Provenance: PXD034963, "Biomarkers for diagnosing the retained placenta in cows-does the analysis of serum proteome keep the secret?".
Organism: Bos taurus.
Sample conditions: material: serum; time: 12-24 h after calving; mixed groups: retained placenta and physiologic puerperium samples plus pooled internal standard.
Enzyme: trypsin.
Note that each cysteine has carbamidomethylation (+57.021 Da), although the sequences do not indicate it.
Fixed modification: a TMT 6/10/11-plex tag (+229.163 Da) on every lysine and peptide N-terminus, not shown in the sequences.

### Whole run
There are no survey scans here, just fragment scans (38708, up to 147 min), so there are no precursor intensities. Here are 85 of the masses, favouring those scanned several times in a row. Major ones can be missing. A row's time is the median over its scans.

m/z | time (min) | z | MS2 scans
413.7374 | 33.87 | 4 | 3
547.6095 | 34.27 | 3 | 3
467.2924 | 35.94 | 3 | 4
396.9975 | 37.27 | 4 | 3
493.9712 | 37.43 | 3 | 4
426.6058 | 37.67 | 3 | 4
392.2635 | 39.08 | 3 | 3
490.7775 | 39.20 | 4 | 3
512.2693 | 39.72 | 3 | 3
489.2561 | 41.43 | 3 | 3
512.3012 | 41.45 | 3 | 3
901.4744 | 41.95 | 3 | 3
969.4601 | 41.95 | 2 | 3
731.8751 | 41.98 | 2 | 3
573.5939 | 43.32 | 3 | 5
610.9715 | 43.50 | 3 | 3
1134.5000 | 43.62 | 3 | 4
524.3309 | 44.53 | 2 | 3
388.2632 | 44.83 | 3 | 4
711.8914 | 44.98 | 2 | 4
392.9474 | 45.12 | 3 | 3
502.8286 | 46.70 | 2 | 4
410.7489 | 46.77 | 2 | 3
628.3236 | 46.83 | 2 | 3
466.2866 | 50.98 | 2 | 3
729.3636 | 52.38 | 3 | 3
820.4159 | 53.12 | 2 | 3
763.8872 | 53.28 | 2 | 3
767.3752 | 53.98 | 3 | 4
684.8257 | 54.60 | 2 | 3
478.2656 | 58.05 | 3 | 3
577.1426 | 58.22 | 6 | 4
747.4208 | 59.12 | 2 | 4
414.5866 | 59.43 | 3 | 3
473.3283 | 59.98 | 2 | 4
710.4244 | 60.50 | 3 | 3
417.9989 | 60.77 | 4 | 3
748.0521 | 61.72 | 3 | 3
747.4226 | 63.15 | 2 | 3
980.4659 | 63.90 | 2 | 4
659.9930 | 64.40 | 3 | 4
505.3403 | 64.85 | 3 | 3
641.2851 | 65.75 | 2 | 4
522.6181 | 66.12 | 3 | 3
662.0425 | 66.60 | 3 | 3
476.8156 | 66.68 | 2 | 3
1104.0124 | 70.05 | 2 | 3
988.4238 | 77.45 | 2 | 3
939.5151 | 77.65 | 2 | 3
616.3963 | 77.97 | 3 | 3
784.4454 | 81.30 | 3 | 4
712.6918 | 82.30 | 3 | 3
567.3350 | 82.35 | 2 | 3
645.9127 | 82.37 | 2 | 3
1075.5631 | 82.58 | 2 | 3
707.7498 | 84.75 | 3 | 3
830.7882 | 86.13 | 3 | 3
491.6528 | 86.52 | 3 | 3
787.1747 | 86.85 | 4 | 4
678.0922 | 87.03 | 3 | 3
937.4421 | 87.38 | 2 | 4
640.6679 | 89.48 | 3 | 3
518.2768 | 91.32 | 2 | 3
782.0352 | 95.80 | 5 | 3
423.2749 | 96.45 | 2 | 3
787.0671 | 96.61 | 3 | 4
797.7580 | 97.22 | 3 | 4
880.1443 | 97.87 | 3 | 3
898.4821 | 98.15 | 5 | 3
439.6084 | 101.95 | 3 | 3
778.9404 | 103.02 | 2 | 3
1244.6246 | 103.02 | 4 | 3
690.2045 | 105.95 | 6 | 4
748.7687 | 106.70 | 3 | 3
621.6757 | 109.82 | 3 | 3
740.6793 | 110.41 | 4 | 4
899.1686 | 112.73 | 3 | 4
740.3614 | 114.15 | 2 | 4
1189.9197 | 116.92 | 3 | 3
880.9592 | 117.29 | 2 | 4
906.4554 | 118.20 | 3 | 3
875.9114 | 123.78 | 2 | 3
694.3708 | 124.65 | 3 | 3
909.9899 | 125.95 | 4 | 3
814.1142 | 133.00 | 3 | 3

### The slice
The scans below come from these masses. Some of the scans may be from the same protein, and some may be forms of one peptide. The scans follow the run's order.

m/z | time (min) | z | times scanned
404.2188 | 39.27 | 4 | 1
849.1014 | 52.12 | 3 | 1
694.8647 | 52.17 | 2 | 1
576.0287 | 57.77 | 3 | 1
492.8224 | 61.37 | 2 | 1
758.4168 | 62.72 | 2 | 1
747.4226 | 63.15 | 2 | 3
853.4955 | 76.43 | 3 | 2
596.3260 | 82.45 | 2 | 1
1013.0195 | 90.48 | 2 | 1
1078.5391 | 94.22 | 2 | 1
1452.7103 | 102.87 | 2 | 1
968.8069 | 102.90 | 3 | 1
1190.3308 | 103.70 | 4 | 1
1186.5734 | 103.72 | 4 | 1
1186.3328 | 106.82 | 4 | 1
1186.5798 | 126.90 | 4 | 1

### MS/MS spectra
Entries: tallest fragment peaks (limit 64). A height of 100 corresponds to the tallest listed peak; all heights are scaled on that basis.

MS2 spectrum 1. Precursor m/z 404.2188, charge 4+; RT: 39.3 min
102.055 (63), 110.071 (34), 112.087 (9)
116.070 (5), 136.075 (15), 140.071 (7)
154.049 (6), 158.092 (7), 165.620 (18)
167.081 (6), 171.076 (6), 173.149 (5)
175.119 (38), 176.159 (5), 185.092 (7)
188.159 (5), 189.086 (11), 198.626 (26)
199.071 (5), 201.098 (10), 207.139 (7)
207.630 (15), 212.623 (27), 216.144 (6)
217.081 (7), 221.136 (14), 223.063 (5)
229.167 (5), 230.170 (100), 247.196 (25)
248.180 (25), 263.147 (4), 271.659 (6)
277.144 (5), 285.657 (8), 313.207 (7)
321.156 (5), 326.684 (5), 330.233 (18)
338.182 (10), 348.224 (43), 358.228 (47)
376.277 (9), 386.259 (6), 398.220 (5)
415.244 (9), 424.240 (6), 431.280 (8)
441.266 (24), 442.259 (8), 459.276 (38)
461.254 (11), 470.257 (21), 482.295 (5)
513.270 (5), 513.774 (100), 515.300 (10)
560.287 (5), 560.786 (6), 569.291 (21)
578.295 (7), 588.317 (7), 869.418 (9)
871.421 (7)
Match: QTESEDKYR - high, 99%
From: Ig-like domain-containing protein (A0AAA9T0J6)
Ions assigned: 102.055: imm. E; 112.087: imm. R-NH3; 136.075: imm. Y; 158.092: y1-NH3; 175.119: y1; 189.086: int(ES-CO); 199.071: int(ES-H2O); 217.081: int(ES); 230.170: tag ion; 321.156: y2-NH3; 330.233: a1; 338.182: y2; 348.224: y3++; 358.228: b1; 431.280: a2; 441.266: b2-H2O; 459.276: b2; 461.254: y5-H2O++; 470.257: y5++; 513.774: y6++; 569.291: y7-H2O++; 578.295: y7++; 588.317: b3

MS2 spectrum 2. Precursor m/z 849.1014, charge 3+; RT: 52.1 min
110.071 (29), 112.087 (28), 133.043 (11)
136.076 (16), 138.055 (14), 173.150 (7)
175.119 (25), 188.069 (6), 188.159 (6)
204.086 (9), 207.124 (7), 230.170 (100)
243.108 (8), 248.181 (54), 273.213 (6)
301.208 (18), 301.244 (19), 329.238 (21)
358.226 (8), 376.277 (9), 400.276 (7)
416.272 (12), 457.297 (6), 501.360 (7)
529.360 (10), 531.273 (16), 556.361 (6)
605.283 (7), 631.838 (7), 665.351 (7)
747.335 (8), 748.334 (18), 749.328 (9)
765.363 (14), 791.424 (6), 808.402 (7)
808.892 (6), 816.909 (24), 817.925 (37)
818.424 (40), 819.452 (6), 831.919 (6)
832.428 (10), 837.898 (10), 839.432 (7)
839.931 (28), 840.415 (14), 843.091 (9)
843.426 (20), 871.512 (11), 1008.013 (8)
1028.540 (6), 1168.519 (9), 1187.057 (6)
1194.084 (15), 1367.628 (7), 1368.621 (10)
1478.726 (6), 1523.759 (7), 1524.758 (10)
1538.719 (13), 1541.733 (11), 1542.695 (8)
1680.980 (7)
Match: AVGVSIDCSKCHNQPCVR - medium, 80%; something else - very low, 20%
From: Ig-like domain-containing protein (A0AAA9T0J6), if the peptide is right
Ions assigned: 110.071: imm. H; 112.087: imm. R-NH3; 133.043: imm. C(cam); 175.119: y1; 230.170: tag ion; 273.213: a1; 301.208: b1; 400.276: b2; 457.297: b3; 531.273: y4; 556.361: b4; 765.363: int(CSKC); 818.424: b11++; 837.898: y11++; 843.091: precursor-H2O+++; 843.426: precursor-NH3+++; 871.512: b7; 1008.013: b14++

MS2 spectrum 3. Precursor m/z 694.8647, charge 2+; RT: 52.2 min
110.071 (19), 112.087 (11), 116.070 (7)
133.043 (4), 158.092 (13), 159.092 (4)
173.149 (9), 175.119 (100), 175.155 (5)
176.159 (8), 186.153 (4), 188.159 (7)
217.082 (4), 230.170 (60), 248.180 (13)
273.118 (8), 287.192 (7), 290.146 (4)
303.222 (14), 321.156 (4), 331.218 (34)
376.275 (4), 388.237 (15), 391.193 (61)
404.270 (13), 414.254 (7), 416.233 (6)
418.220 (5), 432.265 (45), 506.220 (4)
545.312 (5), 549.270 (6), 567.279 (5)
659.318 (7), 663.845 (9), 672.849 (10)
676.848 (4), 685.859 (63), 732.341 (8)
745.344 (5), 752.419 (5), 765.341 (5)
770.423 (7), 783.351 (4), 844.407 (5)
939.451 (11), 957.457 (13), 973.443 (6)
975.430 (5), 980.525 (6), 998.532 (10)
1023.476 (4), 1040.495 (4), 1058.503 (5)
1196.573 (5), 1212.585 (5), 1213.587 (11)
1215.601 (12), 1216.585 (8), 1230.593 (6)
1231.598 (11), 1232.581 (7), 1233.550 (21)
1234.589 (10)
Match: TTP[+15.9949]PQLDTDR - medium, 70%; something else - very low, 30%
From: Ig-like domain-containing protein (A0AAA9T0J6), if the peptide is right
Ions assigned: 112.087: imm. R-NH3; 158.092: y1-NH3; 175.119: y1; 217.082: int(DT); 230.170: tag ion; 273.118: y2-NH3; 290.146: y2; 303.222: a1; 331.218: b1; 391.193: y3; 404.270: a2; 414.254: b2-H2O; 432.265: b2; 506.220: y4; 545.312: b3; 567.279: int(P[+15.9949]PQLD); 685.859: precursor-H2O++; 752.419: b5-H2O; 770.423: b5; 844.407: y7; 939.451: y8-H2O; 957.457: y8; 980.525: b7-H2O; 998.532: b7; 1040.495: y9-H2O; 1058.503: y9

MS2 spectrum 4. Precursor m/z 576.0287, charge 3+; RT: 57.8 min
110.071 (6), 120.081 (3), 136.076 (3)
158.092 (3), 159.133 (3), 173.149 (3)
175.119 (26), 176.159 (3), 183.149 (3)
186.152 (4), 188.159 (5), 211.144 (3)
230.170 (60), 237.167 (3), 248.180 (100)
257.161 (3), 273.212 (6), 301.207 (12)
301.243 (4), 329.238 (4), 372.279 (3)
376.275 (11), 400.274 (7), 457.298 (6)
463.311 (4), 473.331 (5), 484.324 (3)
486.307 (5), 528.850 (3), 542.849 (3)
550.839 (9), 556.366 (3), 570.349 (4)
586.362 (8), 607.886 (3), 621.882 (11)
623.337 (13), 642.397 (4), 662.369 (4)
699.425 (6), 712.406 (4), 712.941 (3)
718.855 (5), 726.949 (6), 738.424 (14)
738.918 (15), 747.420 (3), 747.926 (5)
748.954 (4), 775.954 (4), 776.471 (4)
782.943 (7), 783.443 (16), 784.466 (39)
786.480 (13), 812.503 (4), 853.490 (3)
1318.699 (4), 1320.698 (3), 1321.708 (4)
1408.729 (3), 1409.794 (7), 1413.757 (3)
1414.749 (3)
Match: VNNKGLSAPIVR - high, 99%
From: Ig-like domain-containing protein (A0AAA9T0J6)
Ions assigned: 158.092: y1-NH3; 175.119: y1; 230.170: tag ion; 257.161: y2-NH3; 301.243: a1; 329.238: b1; 484.324: y4; 486.307: b5++; 542.849: b6++; 570.349: precursor-NH3+++; 586.362: b7++; 621.882: b8++; 642.397: y6; 699.425: y11++; 726.949: b10++; 812.503: y8

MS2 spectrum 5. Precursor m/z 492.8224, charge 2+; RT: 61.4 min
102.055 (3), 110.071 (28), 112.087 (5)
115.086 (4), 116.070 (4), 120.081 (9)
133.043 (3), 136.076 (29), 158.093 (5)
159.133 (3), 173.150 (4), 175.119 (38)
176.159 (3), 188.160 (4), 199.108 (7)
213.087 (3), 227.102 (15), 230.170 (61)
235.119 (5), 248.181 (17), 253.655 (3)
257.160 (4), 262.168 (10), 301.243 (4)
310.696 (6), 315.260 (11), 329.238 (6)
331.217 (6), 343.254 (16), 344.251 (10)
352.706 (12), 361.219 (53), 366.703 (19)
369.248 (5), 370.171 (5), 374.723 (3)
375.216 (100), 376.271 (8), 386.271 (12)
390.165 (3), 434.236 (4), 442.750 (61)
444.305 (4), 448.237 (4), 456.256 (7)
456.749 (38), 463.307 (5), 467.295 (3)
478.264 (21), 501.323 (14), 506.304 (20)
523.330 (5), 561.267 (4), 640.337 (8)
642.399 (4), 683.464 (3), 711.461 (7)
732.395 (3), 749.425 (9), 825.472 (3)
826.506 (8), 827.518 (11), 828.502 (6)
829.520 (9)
Match: LSAPIVR - low, 55%; something else - low, 45%
From: Ig-like domain-containing protein (A0AAA9T0J6), if the peptide is right
Ions assigned: 112.087: imm. R-NH3; 158.093: y1-NH3; 175.119: y1; 230.170: tag ion; 257.160: y2-NH3; 315.260: a1; 343.254: b1; 467.295: y4-NH3; 501.323: b3; 642.399: y6; 683.464: a5; 711.461: b5

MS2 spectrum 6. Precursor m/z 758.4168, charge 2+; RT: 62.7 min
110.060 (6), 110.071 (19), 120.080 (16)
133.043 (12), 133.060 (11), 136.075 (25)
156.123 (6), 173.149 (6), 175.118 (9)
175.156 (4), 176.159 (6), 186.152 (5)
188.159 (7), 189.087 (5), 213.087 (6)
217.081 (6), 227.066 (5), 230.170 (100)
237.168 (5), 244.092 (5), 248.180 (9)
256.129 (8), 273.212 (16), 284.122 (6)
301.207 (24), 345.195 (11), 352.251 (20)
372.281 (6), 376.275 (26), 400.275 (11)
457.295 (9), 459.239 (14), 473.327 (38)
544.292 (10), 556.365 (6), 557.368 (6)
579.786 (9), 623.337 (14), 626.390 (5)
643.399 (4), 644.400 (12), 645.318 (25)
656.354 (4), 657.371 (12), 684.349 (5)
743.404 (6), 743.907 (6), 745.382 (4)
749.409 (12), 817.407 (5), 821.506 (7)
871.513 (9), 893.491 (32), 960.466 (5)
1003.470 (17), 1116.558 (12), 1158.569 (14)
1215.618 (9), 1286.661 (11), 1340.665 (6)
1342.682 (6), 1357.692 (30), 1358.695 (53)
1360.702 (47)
Match: AVGVSIDCSK with a sodium ion in place of a proton (+21.982 Da) (unlocalised) - fairly high, 90%
From: Ig-like domain-containing protein (A0AAA9T0J6)
Ions assigned: 133.043: imm. C(cam); 230.170: tag ion; 273.212: a1; 301.207: b1; 372.281: a2; 376.275: y1; 400.275: b2; 457.295: b3; 556.365: b4; 623.337: y3; 643.399: b5; 749.409: precursor-H2O++; 893.491: b7; 960.466: y6; 1116.558: y8; 1215.618: y9

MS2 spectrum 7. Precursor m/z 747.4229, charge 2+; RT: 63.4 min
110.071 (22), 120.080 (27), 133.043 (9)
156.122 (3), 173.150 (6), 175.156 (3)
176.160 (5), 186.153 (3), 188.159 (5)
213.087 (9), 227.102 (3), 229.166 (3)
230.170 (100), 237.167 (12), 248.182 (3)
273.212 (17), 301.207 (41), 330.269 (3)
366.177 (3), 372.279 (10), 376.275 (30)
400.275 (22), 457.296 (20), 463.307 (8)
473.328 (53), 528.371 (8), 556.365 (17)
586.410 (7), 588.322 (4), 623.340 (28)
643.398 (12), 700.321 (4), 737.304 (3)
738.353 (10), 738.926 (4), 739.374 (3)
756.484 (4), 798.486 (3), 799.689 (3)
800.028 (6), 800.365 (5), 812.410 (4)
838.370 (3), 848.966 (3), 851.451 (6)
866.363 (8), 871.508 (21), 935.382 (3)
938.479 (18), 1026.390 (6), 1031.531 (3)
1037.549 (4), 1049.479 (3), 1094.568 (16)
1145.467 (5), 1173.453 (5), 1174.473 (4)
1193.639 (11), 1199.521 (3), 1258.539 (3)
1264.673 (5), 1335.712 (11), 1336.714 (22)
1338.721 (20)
Against scan 6, the neutral mass is about 21.99 Da lighter. The peaks in common include scan 6's b1, b2, b3, b4, b5, y1 and y3. Moved by the same mass: that scan's b7 to 871.508, y6 to 938.479, y8 to 1094.568, y9 to 1193.639.
Match: AVGVSIDCSK - high, 99%
From: Ig-like domain-containing protein (A0AAA9T0J6)
Ions assigned: 133.043: imm. C(cam); 230.170: tag ion; 273.212: a1; 301.207: b1; 372.279: a2; 376.275: y1; 400.275: b2; 457.296: b3; 463.307: y2; 528.371: a4; 556.365: b4; 588.322: y9-H2O++; 623.340: y3; 643.398: b5; 756.484: b6; 851.451: y5; 871.508: b7; 938.479: y6; 1031.531: b8; 1037.549: y7; 1094.568: y8; 1193.639: y9

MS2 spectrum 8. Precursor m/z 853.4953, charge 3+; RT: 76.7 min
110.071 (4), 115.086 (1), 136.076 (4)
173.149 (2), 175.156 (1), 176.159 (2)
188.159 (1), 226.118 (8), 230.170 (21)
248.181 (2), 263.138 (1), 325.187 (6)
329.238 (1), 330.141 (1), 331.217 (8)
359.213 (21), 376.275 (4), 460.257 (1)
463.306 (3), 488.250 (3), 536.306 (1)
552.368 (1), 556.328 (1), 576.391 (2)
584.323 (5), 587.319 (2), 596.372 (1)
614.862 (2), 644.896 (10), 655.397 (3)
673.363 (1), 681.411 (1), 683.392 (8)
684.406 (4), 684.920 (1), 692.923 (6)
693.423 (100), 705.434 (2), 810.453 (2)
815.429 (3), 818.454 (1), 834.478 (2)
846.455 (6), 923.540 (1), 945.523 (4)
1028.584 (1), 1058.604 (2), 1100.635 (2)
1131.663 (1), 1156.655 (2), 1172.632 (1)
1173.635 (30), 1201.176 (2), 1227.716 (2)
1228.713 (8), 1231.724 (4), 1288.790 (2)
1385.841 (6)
Match: EPQVYVLDPPKEELSK - high, 99%
From: Ig-like domain-containing protein (A0AAA9T0J6)
Ions assigned: 136.076: imm. Y; 226.118: int(PQ); 230.170: tag ion; 263.138: int(VY); 325.187: int(PQV); 331.217: a1; 359.213: b1; 376.275: y1; 463.306: y2; 488.250: int(PQVY); 552.368: int(PPK); 556.328: a3; 576.391: y3; 584.323: b3; 587.319: int(PQVYV); 596.372: y6++; 644.896: y7++; 655.397: a4; 681.411: int(PPKE); 683.392: b4; 693.423: y8++; 705.434: y4; 810.453: int(PPKEE); 834.478: y5; 846.455: b5; 923.540: int(PPKEEL); 945.523: b6; 1058.604: b7; 1100.635: y15++; 1173.635: b8; 1288.790: y7; 1385.841: y8

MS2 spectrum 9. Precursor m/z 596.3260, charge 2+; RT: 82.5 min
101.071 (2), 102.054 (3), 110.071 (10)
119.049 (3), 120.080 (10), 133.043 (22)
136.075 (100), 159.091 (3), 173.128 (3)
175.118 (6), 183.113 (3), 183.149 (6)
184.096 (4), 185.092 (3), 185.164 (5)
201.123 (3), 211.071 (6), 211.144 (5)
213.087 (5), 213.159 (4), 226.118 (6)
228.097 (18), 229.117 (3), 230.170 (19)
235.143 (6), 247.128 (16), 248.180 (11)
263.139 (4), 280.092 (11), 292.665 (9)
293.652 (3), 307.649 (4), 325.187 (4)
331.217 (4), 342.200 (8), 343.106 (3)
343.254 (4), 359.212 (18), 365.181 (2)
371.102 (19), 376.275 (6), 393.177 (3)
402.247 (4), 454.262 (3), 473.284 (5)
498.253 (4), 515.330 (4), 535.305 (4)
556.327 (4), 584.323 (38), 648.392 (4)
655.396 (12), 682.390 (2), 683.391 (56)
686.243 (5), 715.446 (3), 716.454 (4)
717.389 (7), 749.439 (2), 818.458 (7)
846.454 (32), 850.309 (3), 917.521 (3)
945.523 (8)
Compared with scan 8, this peptide measures about 1366.83 Da lighter. Shared peaks include scan 8's b1, b3, b4, b5 and b6.
Match: EPQVYVLD - fairly high, 95%
From: Ig-like domain-containing protein (A0AAA9T0J6)
Ions assigned: 101.071: imm. Q; 102.054: imm. E; 136.075: imm. Y; 185.164: int(VL-CO); 213.159: int(VL); 226.118: int(PQ); 229.117: y2-H2O; 230.170: tag ion; 235.143: int(VY-CO); 247.128: y2; 263.139: int(VY); 325.187: int(PQV); 331.217: a1; 359.212: b1; 556.327: a3; 584.323: b3; 655.396: a4; 683.391: b4; 818.458: a5; 846.454: b5; 945.523: b6

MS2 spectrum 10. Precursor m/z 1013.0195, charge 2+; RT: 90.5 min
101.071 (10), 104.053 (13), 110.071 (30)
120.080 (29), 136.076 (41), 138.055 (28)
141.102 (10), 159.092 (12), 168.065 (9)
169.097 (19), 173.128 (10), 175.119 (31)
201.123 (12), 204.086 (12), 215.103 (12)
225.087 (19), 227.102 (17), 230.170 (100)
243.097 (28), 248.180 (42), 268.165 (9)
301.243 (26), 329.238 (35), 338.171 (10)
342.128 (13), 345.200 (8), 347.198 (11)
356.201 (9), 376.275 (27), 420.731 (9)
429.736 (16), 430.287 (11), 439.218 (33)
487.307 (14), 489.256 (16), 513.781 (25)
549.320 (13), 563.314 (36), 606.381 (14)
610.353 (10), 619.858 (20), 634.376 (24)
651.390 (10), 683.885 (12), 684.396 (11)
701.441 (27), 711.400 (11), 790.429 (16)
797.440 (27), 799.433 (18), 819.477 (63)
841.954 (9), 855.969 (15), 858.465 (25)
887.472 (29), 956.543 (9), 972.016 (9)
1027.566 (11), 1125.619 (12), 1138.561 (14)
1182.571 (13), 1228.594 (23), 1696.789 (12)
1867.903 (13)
Match: VTGFYPEDVAVEWQR - high, 99%
From: Ig-like domain-containing protein (A0AAA9T0J6)
Ions assigned: 101.071: imm. Q; 120.080: imm. F; 136.076: imm. Y; 159.092: imm. W; 175.119: y1; 230.170: tag ion; 301.243: a1; 329.238: b1; 342.128: int(PED); 430.287: b2; 487.307: b3; 489.256: y3; 606.381: a4; 634.376: b4; 797.440: b5; 887.472: y7; 1138.561: b8; 1228.594: y10; 1696.789: y14

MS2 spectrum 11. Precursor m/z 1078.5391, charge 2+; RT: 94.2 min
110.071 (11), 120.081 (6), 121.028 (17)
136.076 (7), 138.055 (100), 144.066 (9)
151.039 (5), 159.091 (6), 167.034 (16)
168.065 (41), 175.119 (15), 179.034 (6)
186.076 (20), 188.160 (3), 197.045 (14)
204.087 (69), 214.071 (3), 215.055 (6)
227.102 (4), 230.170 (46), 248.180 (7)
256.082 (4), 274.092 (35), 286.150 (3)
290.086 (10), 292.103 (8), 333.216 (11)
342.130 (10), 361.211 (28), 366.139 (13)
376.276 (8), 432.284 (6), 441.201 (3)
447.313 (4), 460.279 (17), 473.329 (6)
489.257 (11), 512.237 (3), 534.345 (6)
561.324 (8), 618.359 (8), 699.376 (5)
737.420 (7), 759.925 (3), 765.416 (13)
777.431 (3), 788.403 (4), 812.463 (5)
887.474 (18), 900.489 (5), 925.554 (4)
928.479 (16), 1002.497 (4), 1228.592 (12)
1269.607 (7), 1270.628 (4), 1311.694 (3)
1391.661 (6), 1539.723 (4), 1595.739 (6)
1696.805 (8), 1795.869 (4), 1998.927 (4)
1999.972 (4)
Relative to scan 10, this peptide measures about 131.04 Da heavier. Recurring here: that scan's y1, y3, y7, y10 and y14. Moved by the same mass: that scan's b1 to 460.279 (b2 here), b2 to 561.324 (b3 here), b4 to 765.416 (b5 here), b5 to 928.479 (b6 here), b8 to 1269.607 (b9 here).
Match: MVTGFYPEDVAVEWQR - high, 99%
From: Ig-like domain-containing protein (A0AAA9T0J6)
Ions assigned: 120.081: imm. F; 136.076: imm. Y; 159.091: imm. W; 175.119: y1; 230.170: tag ion; 286.150: y2-NH3; 333.216: a1; 342.130: int(PED); 361.211: b1; 432.284: a2; 441.201: int(PEDV); 460.279: b2; 489.257: y3; 512.237: int(PEDVA); 561.324: b3; 737.420: a5; 765.416: b5; 788.403: y6; 887.474: y7; 900.489: a6; 928.479: b6; 1002.497: y8; 1228.592: y10; 1269.607: b9; 1391.661: y11; 1595.739: y13; 1696.805: y14; 1795.869: y15

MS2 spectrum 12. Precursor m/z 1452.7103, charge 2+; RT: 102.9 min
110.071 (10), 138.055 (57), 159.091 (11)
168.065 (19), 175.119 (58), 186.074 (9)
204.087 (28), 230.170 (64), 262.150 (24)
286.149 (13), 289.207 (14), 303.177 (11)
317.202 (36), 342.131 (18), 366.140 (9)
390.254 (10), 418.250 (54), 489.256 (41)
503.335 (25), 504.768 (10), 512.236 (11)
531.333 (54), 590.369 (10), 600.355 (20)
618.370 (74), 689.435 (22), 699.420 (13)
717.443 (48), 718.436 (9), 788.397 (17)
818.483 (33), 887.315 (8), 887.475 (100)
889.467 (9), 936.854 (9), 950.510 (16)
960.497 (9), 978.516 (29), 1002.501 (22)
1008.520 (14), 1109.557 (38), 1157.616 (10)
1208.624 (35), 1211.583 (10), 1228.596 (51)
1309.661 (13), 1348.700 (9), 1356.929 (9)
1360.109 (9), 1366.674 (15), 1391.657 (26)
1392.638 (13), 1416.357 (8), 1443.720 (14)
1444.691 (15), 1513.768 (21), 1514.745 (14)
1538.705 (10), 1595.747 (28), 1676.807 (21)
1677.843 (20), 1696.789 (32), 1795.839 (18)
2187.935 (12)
Against scan 11, the neutral mass is about 748.34 Da heavier. Recurring here: that scan's y6, y7, y8, y10, y11, y13, y14 and y15. Shifted by that mass: scan 11's b1 to 1109.557 (b8 here), b2 to 1208.624 (b9 here), b3 to 1309.661 (b10 here), b5 to 1513.768 (b12 here), b6 to 1676.807 (b13 here).
Match: STLSVTCMVTGFYPEDVAVEWQR - high, 99%
From: Ig-like domain-containing protein (A0AAA9T0J6)
Ions assigned: 159.091: imm. W; 175.119: y1; 230.170: tag ion; 286.149: y2-NH3; 289.207: a1; 303.177: y2; 317.202: b1; 342.131: int(PED); 390.254: a2; 418.250: b2; 489.256: y3; 503.335: a3; 512.236: int(PEDVA); 531.333: b3; 590.369: a4; 600.355: b4-H2O; 618.370: b4; 689.435: a5; 699.420: b5-H2O; 717.443: b5; 788.397: y6; 818.483: b6; 887.475: y7; 960.497: b7-H2O; 978.516: b7; 1002.501: y8; 1109.557: b8; 1208.624: b9; 1211.583: y10-NH3; 1228.596: y10; 1309.661: b10; 1348.700: b11-H2O; 1366.674: b11; 1391.657: y11; 1443.720: precursor-H2O++; 1513.768: b12; 1538.705: y12; 1595.747: y13; 1676.807: b13; 1696.789: y14; 1795.839: y15

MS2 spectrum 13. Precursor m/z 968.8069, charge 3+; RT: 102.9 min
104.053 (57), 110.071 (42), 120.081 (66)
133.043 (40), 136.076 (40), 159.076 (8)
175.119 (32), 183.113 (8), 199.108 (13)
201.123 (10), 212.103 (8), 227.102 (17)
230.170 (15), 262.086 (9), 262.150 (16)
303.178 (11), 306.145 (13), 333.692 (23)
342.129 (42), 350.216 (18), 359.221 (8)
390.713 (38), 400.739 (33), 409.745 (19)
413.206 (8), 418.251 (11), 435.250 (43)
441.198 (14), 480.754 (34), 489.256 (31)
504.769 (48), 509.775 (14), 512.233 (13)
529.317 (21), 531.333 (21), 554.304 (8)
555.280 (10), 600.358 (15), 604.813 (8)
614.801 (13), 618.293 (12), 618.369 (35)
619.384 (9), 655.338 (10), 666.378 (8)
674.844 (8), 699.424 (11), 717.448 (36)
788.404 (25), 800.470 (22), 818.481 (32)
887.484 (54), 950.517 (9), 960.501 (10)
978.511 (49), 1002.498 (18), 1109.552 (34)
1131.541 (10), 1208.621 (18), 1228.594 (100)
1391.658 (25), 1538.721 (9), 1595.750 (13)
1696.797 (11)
The same neutral mass as scan 12, at another charge and at about the same time. Recurring here: that scan's y3, y6, y8, y10, y11, y12, y13 and y14.
Match: STLSVTCMVTGFYPEDVAVEWQR - high, 99%
From: Ig-like domain-containing protein (A0AAA9T0J6)
Ions assigned: 104.053: imm. M; 120.081: imm. F; 133.043: imm. C(cam); 136.076: imm. Y; 159.076: int(TG); 175.119: y1; 183.113: int(LS-H2O); 199.108: int(PE-CO); 201.123: int(LS); 227.102: int(PE); 230.170: tag ion; 262.086: int(TC); 303.178: y2; 306.145: int(TGF); 342.129: int(PED); 418.251: b2; 441.198: int(PEDV); 489.256: y3; 512.233: int(PEDVA); 531.333: b3; 600.358: b4-H2O; 614.801: y10++; 618.293: y4; 618.369: b4; 699.424: b5-H2O; 788.404: y6; 800.470: b6-H2O; 818.481: b6; 950.517: a7; 960.501: b7-H2O; 978.511: b7; 1002.498: y8; 1109.552: b8; 1131.541: y9; 1208.621: b9; 1228.594: y10; 1391.658: y11; 1538.721: y12; 1595.750: y13; 1696.797: y14

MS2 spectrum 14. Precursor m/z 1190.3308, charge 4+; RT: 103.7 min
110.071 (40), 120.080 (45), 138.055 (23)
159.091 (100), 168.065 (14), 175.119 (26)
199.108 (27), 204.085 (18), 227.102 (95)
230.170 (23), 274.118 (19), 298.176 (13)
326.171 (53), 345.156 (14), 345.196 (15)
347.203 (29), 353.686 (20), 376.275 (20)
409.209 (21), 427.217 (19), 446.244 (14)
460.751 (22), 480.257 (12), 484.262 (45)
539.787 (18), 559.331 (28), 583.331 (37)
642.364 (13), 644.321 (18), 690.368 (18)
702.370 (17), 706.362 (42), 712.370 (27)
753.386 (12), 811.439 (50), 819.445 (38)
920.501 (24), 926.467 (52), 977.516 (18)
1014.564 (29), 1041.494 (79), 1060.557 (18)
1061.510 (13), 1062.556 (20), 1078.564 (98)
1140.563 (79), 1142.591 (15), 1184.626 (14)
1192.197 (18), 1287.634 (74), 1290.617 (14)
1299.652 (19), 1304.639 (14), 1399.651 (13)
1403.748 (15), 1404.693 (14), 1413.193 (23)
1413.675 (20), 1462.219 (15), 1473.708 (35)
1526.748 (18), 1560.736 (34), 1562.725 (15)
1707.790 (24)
Match: DTLM[+15.9949]ITGTPEVTCVVVNVGHDNPEVQFSWFVDDVEVHTAR - high, 99%
From: Ig-like domain-containing protein (A0AAA9T0J6)
Ions assigned: 110.071: imm. H; 120.080: imm. F; 159.091: imm. W; 175.119: y1; 199.108: int(TP); 227.102: int(PE); 230.170: tag ion; 274.118: int(SW); 326.171: int(PEV); 345.196: b1; 347.203: y3; 427.217: int(TPEV); 446.244: b2; 484.262: y4; 559.331: b3; 583.331: y5; 642.364: b4-CH4SO; 644.321: y11++; 706.362: b4; 712.370: y6; 811.439: y7; 819.445: b5; 920.501: b6; 926.467: y8; 977.516: b7; 1014.564: b8-CH4SO; 1041.494: y9; 1060.557: b8-H2O; 1078.564: b8; 1140.563: y10; 1287.634: y11; 1462.219: b25++; 1473.708: y12; 1560.736: y13

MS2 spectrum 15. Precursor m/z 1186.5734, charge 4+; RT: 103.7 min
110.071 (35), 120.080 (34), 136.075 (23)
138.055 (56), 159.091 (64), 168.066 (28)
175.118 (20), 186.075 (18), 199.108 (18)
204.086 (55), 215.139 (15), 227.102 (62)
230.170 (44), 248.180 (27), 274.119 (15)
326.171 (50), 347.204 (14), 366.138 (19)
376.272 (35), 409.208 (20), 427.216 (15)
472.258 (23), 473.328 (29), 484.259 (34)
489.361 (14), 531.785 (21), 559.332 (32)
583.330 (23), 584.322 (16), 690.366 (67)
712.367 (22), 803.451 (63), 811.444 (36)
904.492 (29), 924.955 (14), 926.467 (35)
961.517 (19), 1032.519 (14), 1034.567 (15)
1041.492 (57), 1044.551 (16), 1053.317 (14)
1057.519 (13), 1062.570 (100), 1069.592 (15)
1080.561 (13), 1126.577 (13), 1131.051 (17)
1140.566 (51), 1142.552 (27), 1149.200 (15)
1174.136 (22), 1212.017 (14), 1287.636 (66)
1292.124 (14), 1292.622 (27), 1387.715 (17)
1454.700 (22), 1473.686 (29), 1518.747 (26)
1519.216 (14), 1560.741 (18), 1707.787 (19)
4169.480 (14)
Relative to scan 14, the neutral mass is about 15.03 Da lighter. The peaks in common include that scan's y6, y7, y8, y9, y10, y11, y12 and y13. Shifted by that mass, divided by the ion's charge: scan 14's b25++ to 1454.700.
Match: DTLMITGTPEVTCVVVN[+0.9840]VGHDNPEVQFSWFVDDVEVHTAR - low, 60%; DTLMITGTPEVTCVVVNVGHDN[+0.9840]PEVQFSWFVDDVEVHTAR - very low, 25%; something else - very low, 15%
Localization is not certain.
From: Ig-like domain-containing protein (A0AAA9T0J6)
Ions assigned, taking the likeliest candidate: 110.071: imm. H; 120.080: imm. F; 159.091: imm. W; 175.118: y1; 199.108: int(TP); 215.139: int(TL); 227.102: int(PE); 230.170: tag ion; 274.119: int(SW); 326.171: int(PEV); 347.204: y3; 427.216: int(TPEV); 484.259: y4; 559.332: b3; 583.330: y5; 690.366: b4; 712.367: y6; 803.451: b5; 811.444: y7; 904.492: b6; 926.467: y8; 961.517: b7; 1032.519: y27+++; 1034.567: a8; 1041.492: y9; 1044.551: b8-H2O; 1062.570: b8; 1140.566: y10; 1287.636: y11; 1292.124: b22++; 1292.622: b22++ isotope; 1387.715: b11; 1454.700: b25++; 1473.686: y12; 1518.747: b26++; 1560.741: y13; 1707.787: y14

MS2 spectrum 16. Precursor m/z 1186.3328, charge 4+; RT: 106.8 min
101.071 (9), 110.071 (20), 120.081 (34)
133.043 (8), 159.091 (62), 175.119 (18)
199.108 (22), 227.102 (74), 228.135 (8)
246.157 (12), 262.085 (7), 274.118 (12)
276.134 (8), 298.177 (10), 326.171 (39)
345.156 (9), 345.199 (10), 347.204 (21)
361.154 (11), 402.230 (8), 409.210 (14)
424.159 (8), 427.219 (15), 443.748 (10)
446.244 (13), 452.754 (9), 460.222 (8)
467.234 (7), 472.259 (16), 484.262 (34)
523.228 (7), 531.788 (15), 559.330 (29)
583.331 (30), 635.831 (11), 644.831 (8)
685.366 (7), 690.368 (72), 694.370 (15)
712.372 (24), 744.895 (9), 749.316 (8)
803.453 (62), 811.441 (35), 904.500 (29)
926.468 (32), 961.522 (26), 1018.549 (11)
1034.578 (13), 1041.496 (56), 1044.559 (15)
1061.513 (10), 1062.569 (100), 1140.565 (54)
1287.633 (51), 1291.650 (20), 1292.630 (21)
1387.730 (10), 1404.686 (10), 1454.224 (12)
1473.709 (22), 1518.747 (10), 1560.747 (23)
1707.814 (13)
Compared with scan 14, the neutral mass is about 15.99 Da lighter. Shared peaks include scan 14's y6, y7, y8, y9, y10, y11, y12 and y13. Shifted by that mass: that scan's b4 to 690.368, b5 to 803.453, b6 to 904.500, b7 to 961.522, b8 to 1062.569.
Match: DTLMITGTPEVTCVVVNVGHDNPEVQFSWFVDDVEVHTAR - high, 99%
From: Ig-like domain-containing protein (A0AAA9T0J6)
Ions assigned: 101.071: imm. Q; 110.071: imm. H; 120.081: imm. F; 133.043: imm. C(cam); 159.091: imm. W; 175.119: y1; 199.108: int(TP); 227.102: int(PE); 228.135: int(VQ); 246.157: y2; 262.085: int(TC); 274.118: int(SW); 276.134: int(QF); 326.171: int(PEV); 345.199: b1; 347.204: y3; 361.154: int(VTC); 424.159: int(GHDN); 427.219: int(TPEV); 446.244: b2; 460.222: int(VTCV); 467.234: y4-NH3; 484.262: y4; 559.330: b3; 583.331: y5; 690.368: b4; 694.370: y6-H2O; 712.372: y6; 803.453: b5; 811.441: y7; 904.500: b6; 926.468: y8; 961.522: b7; 1034.578: a8; 1041.496: y9; 1044.559: b8-H2O; 1062.569: b8; 1140.565: y10; 1287.633: y11; 1291.650: b22++; 1387.730: b11; 1404.686: b24++; 1454.224: b25++; 1473.709: y12; 1560.747: y13; 1707.814: y14

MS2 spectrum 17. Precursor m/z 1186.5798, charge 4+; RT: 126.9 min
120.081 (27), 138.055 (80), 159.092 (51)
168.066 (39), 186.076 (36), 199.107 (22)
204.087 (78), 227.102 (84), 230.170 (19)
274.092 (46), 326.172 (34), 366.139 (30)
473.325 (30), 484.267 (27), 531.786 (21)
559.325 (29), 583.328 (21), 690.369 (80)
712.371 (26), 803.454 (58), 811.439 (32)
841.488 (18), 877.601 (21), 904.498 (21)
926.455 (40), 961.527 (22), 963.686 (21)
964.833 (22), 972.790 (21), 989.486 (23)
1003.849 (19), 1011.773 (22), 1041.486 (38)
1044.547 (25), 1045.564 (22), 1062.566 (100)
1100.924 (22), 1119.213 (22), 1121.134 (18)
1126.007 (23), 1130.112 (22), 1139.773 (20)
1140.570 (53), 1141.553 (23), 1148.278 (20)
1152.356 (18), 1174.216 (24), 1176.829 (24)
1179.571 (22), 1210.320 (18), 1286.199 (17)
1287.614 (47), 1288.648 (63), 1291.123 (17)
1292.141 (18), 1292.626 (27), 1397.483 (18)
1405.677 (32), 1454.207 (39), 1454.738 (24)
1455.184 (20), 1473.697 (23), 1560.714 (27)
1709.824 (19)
Match: DTLMITGTPEVTCVVVN[+0.9840]VGHDNPEVQFSWFVDDVEVHTAR - very low, 35%; DTLMITGTPEVTCVVVNVGHDNPEVQFSWFVDDVEVHTAR as its M+1 isotope - very low, 20%; DTLMITGTPEVTCVVVNVGHDN[+0.9840]PEVQFSWFVDDVEVHTAR - very low, 20%; something else - very low, 25%
From: Ig-like domain-containing protein (A0AAA9T0J6), if the peptide is right
Ions assigned, taking the likeliest candidate: 120.081: imm. F; 159.092: imm. W; 199.107: int(TP); 227.102: int(PE); 230.170: tag ion; 326.172: int(PEV); 484.267: y4; 559.325: b3; 583.328: y5; 690.369: b4; 712.371: y6; 803.454: b5; 811.439: y7; 904.498: b6; 926.455: y8; 961.527: b7; 1041.486: y9; 1044.547: b8-H2O; 1062.566: b8; 1140.570: y10; 1287.614: y11; 1288.648: b10; 1292.141: b22++; 1454.738: b25++; 1473.697: y12; 1560.714: y13

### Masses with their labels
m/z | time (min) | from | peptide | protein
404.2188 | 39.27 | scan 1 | QTESEDKYR | Ig-like domain-containing protein (A0AAA9T0J6)
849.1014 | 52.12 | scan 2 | AVGVSIDCSKCHNQPCVR (uncertain) | Ig-like domain-containing protein (A0AAA9T0J6), if the peptide is right
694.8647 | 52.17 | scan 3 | TTP[+15.9949]PQLDTDR (uncertain) | Ig-like domain-containing protein (A0AAA9T0J6), if the peptide is right
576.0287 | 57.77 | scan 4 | VNNKGLSAPIVR | Ig-like domain-containing protein (A0AAA9T0J6)
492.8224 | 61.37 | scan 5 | LSAPIVR (uncertain) | Ig-like domain-containing protein (A0AAA9T0J6), if the peptide is right
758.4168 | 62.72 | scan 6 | AVGVSIDCSK with a sodium ion in place of a proton (+21.982 Da) (unlocalised) | Ig-like domain-containing protein (A0AAA9T0J6)
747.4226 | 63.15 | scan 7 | AVGVSIDCSK | Ig-like domain-containing protein (A0AAA9T0J6)
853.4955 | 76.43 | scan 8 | EPQVYVLDPPKEELSK | Ig-like domain-containing protein (A0AAA9T0J6)
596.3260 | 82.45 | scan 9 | EPQVYVLD | Ig-like domain-containing protein (A0AAA9T0J6)
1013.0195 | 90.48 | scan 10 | VTGFYPEDVAVEWQR | Ig-like domain-containing protein (A0AAA9T0J6)
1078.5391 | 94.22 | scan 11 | MVTGFYPEDVAVEWQR | Ig-like domain-containing protein (A0AAA9T0J6)
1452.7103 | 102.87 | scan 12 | STLSVTCMVTGFYPEDVAVEWQR | Ig-like domain-containing protein (A0AAA9T0J6)
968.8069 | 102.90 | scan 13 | STLSVTCMVTGFYPEDVAVEWQR | Ig-like domain-containing protein (A0AAA9T0J6)
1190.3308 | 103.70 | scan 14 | DTLM[+15.9949]ITGTPEVTCVVVNVGHDNPEVQFSWFVDDVEVHTAR | Ig-like domain-containing protein (A0AAA9T0J6)
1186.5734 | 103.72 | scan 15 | DTLMITGTPEVTCVVVN[+0.9840]VGHDNPEVQFSWFVDDVEVHTAR (site uncertain) | Ig-like domain-containing protein (A0AAA9T0J6)
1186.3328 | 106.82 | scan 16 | DTLMITGTPEVTCVVVNVGHDNPEVQFSWFVDDVEVHTAR | Ig-like domain-containing protein (A0AAA9T0J6)
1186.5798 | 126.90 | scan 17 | DTLMITGTPEVTCVVVN[+0.9840]VGHDNPEVQFSWFVDDVEVHTAR (only a guess) | Ig-like domain-containing protein (A0AAA9T0J6), if the peptide is right

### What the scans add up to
- Scans 1, 4, 6, 7, 8, 9, 10, 11, 12, 13, 14, 15 and 16: 9 peptides of Ig-like domain-containing protein (A0AAA9T0J6). These scans cover residues 64-73, 94-133, 168-179, 190-228 and 231-239 of its 364 residues. Scans 2, 3, 5 and 17 may belong here too.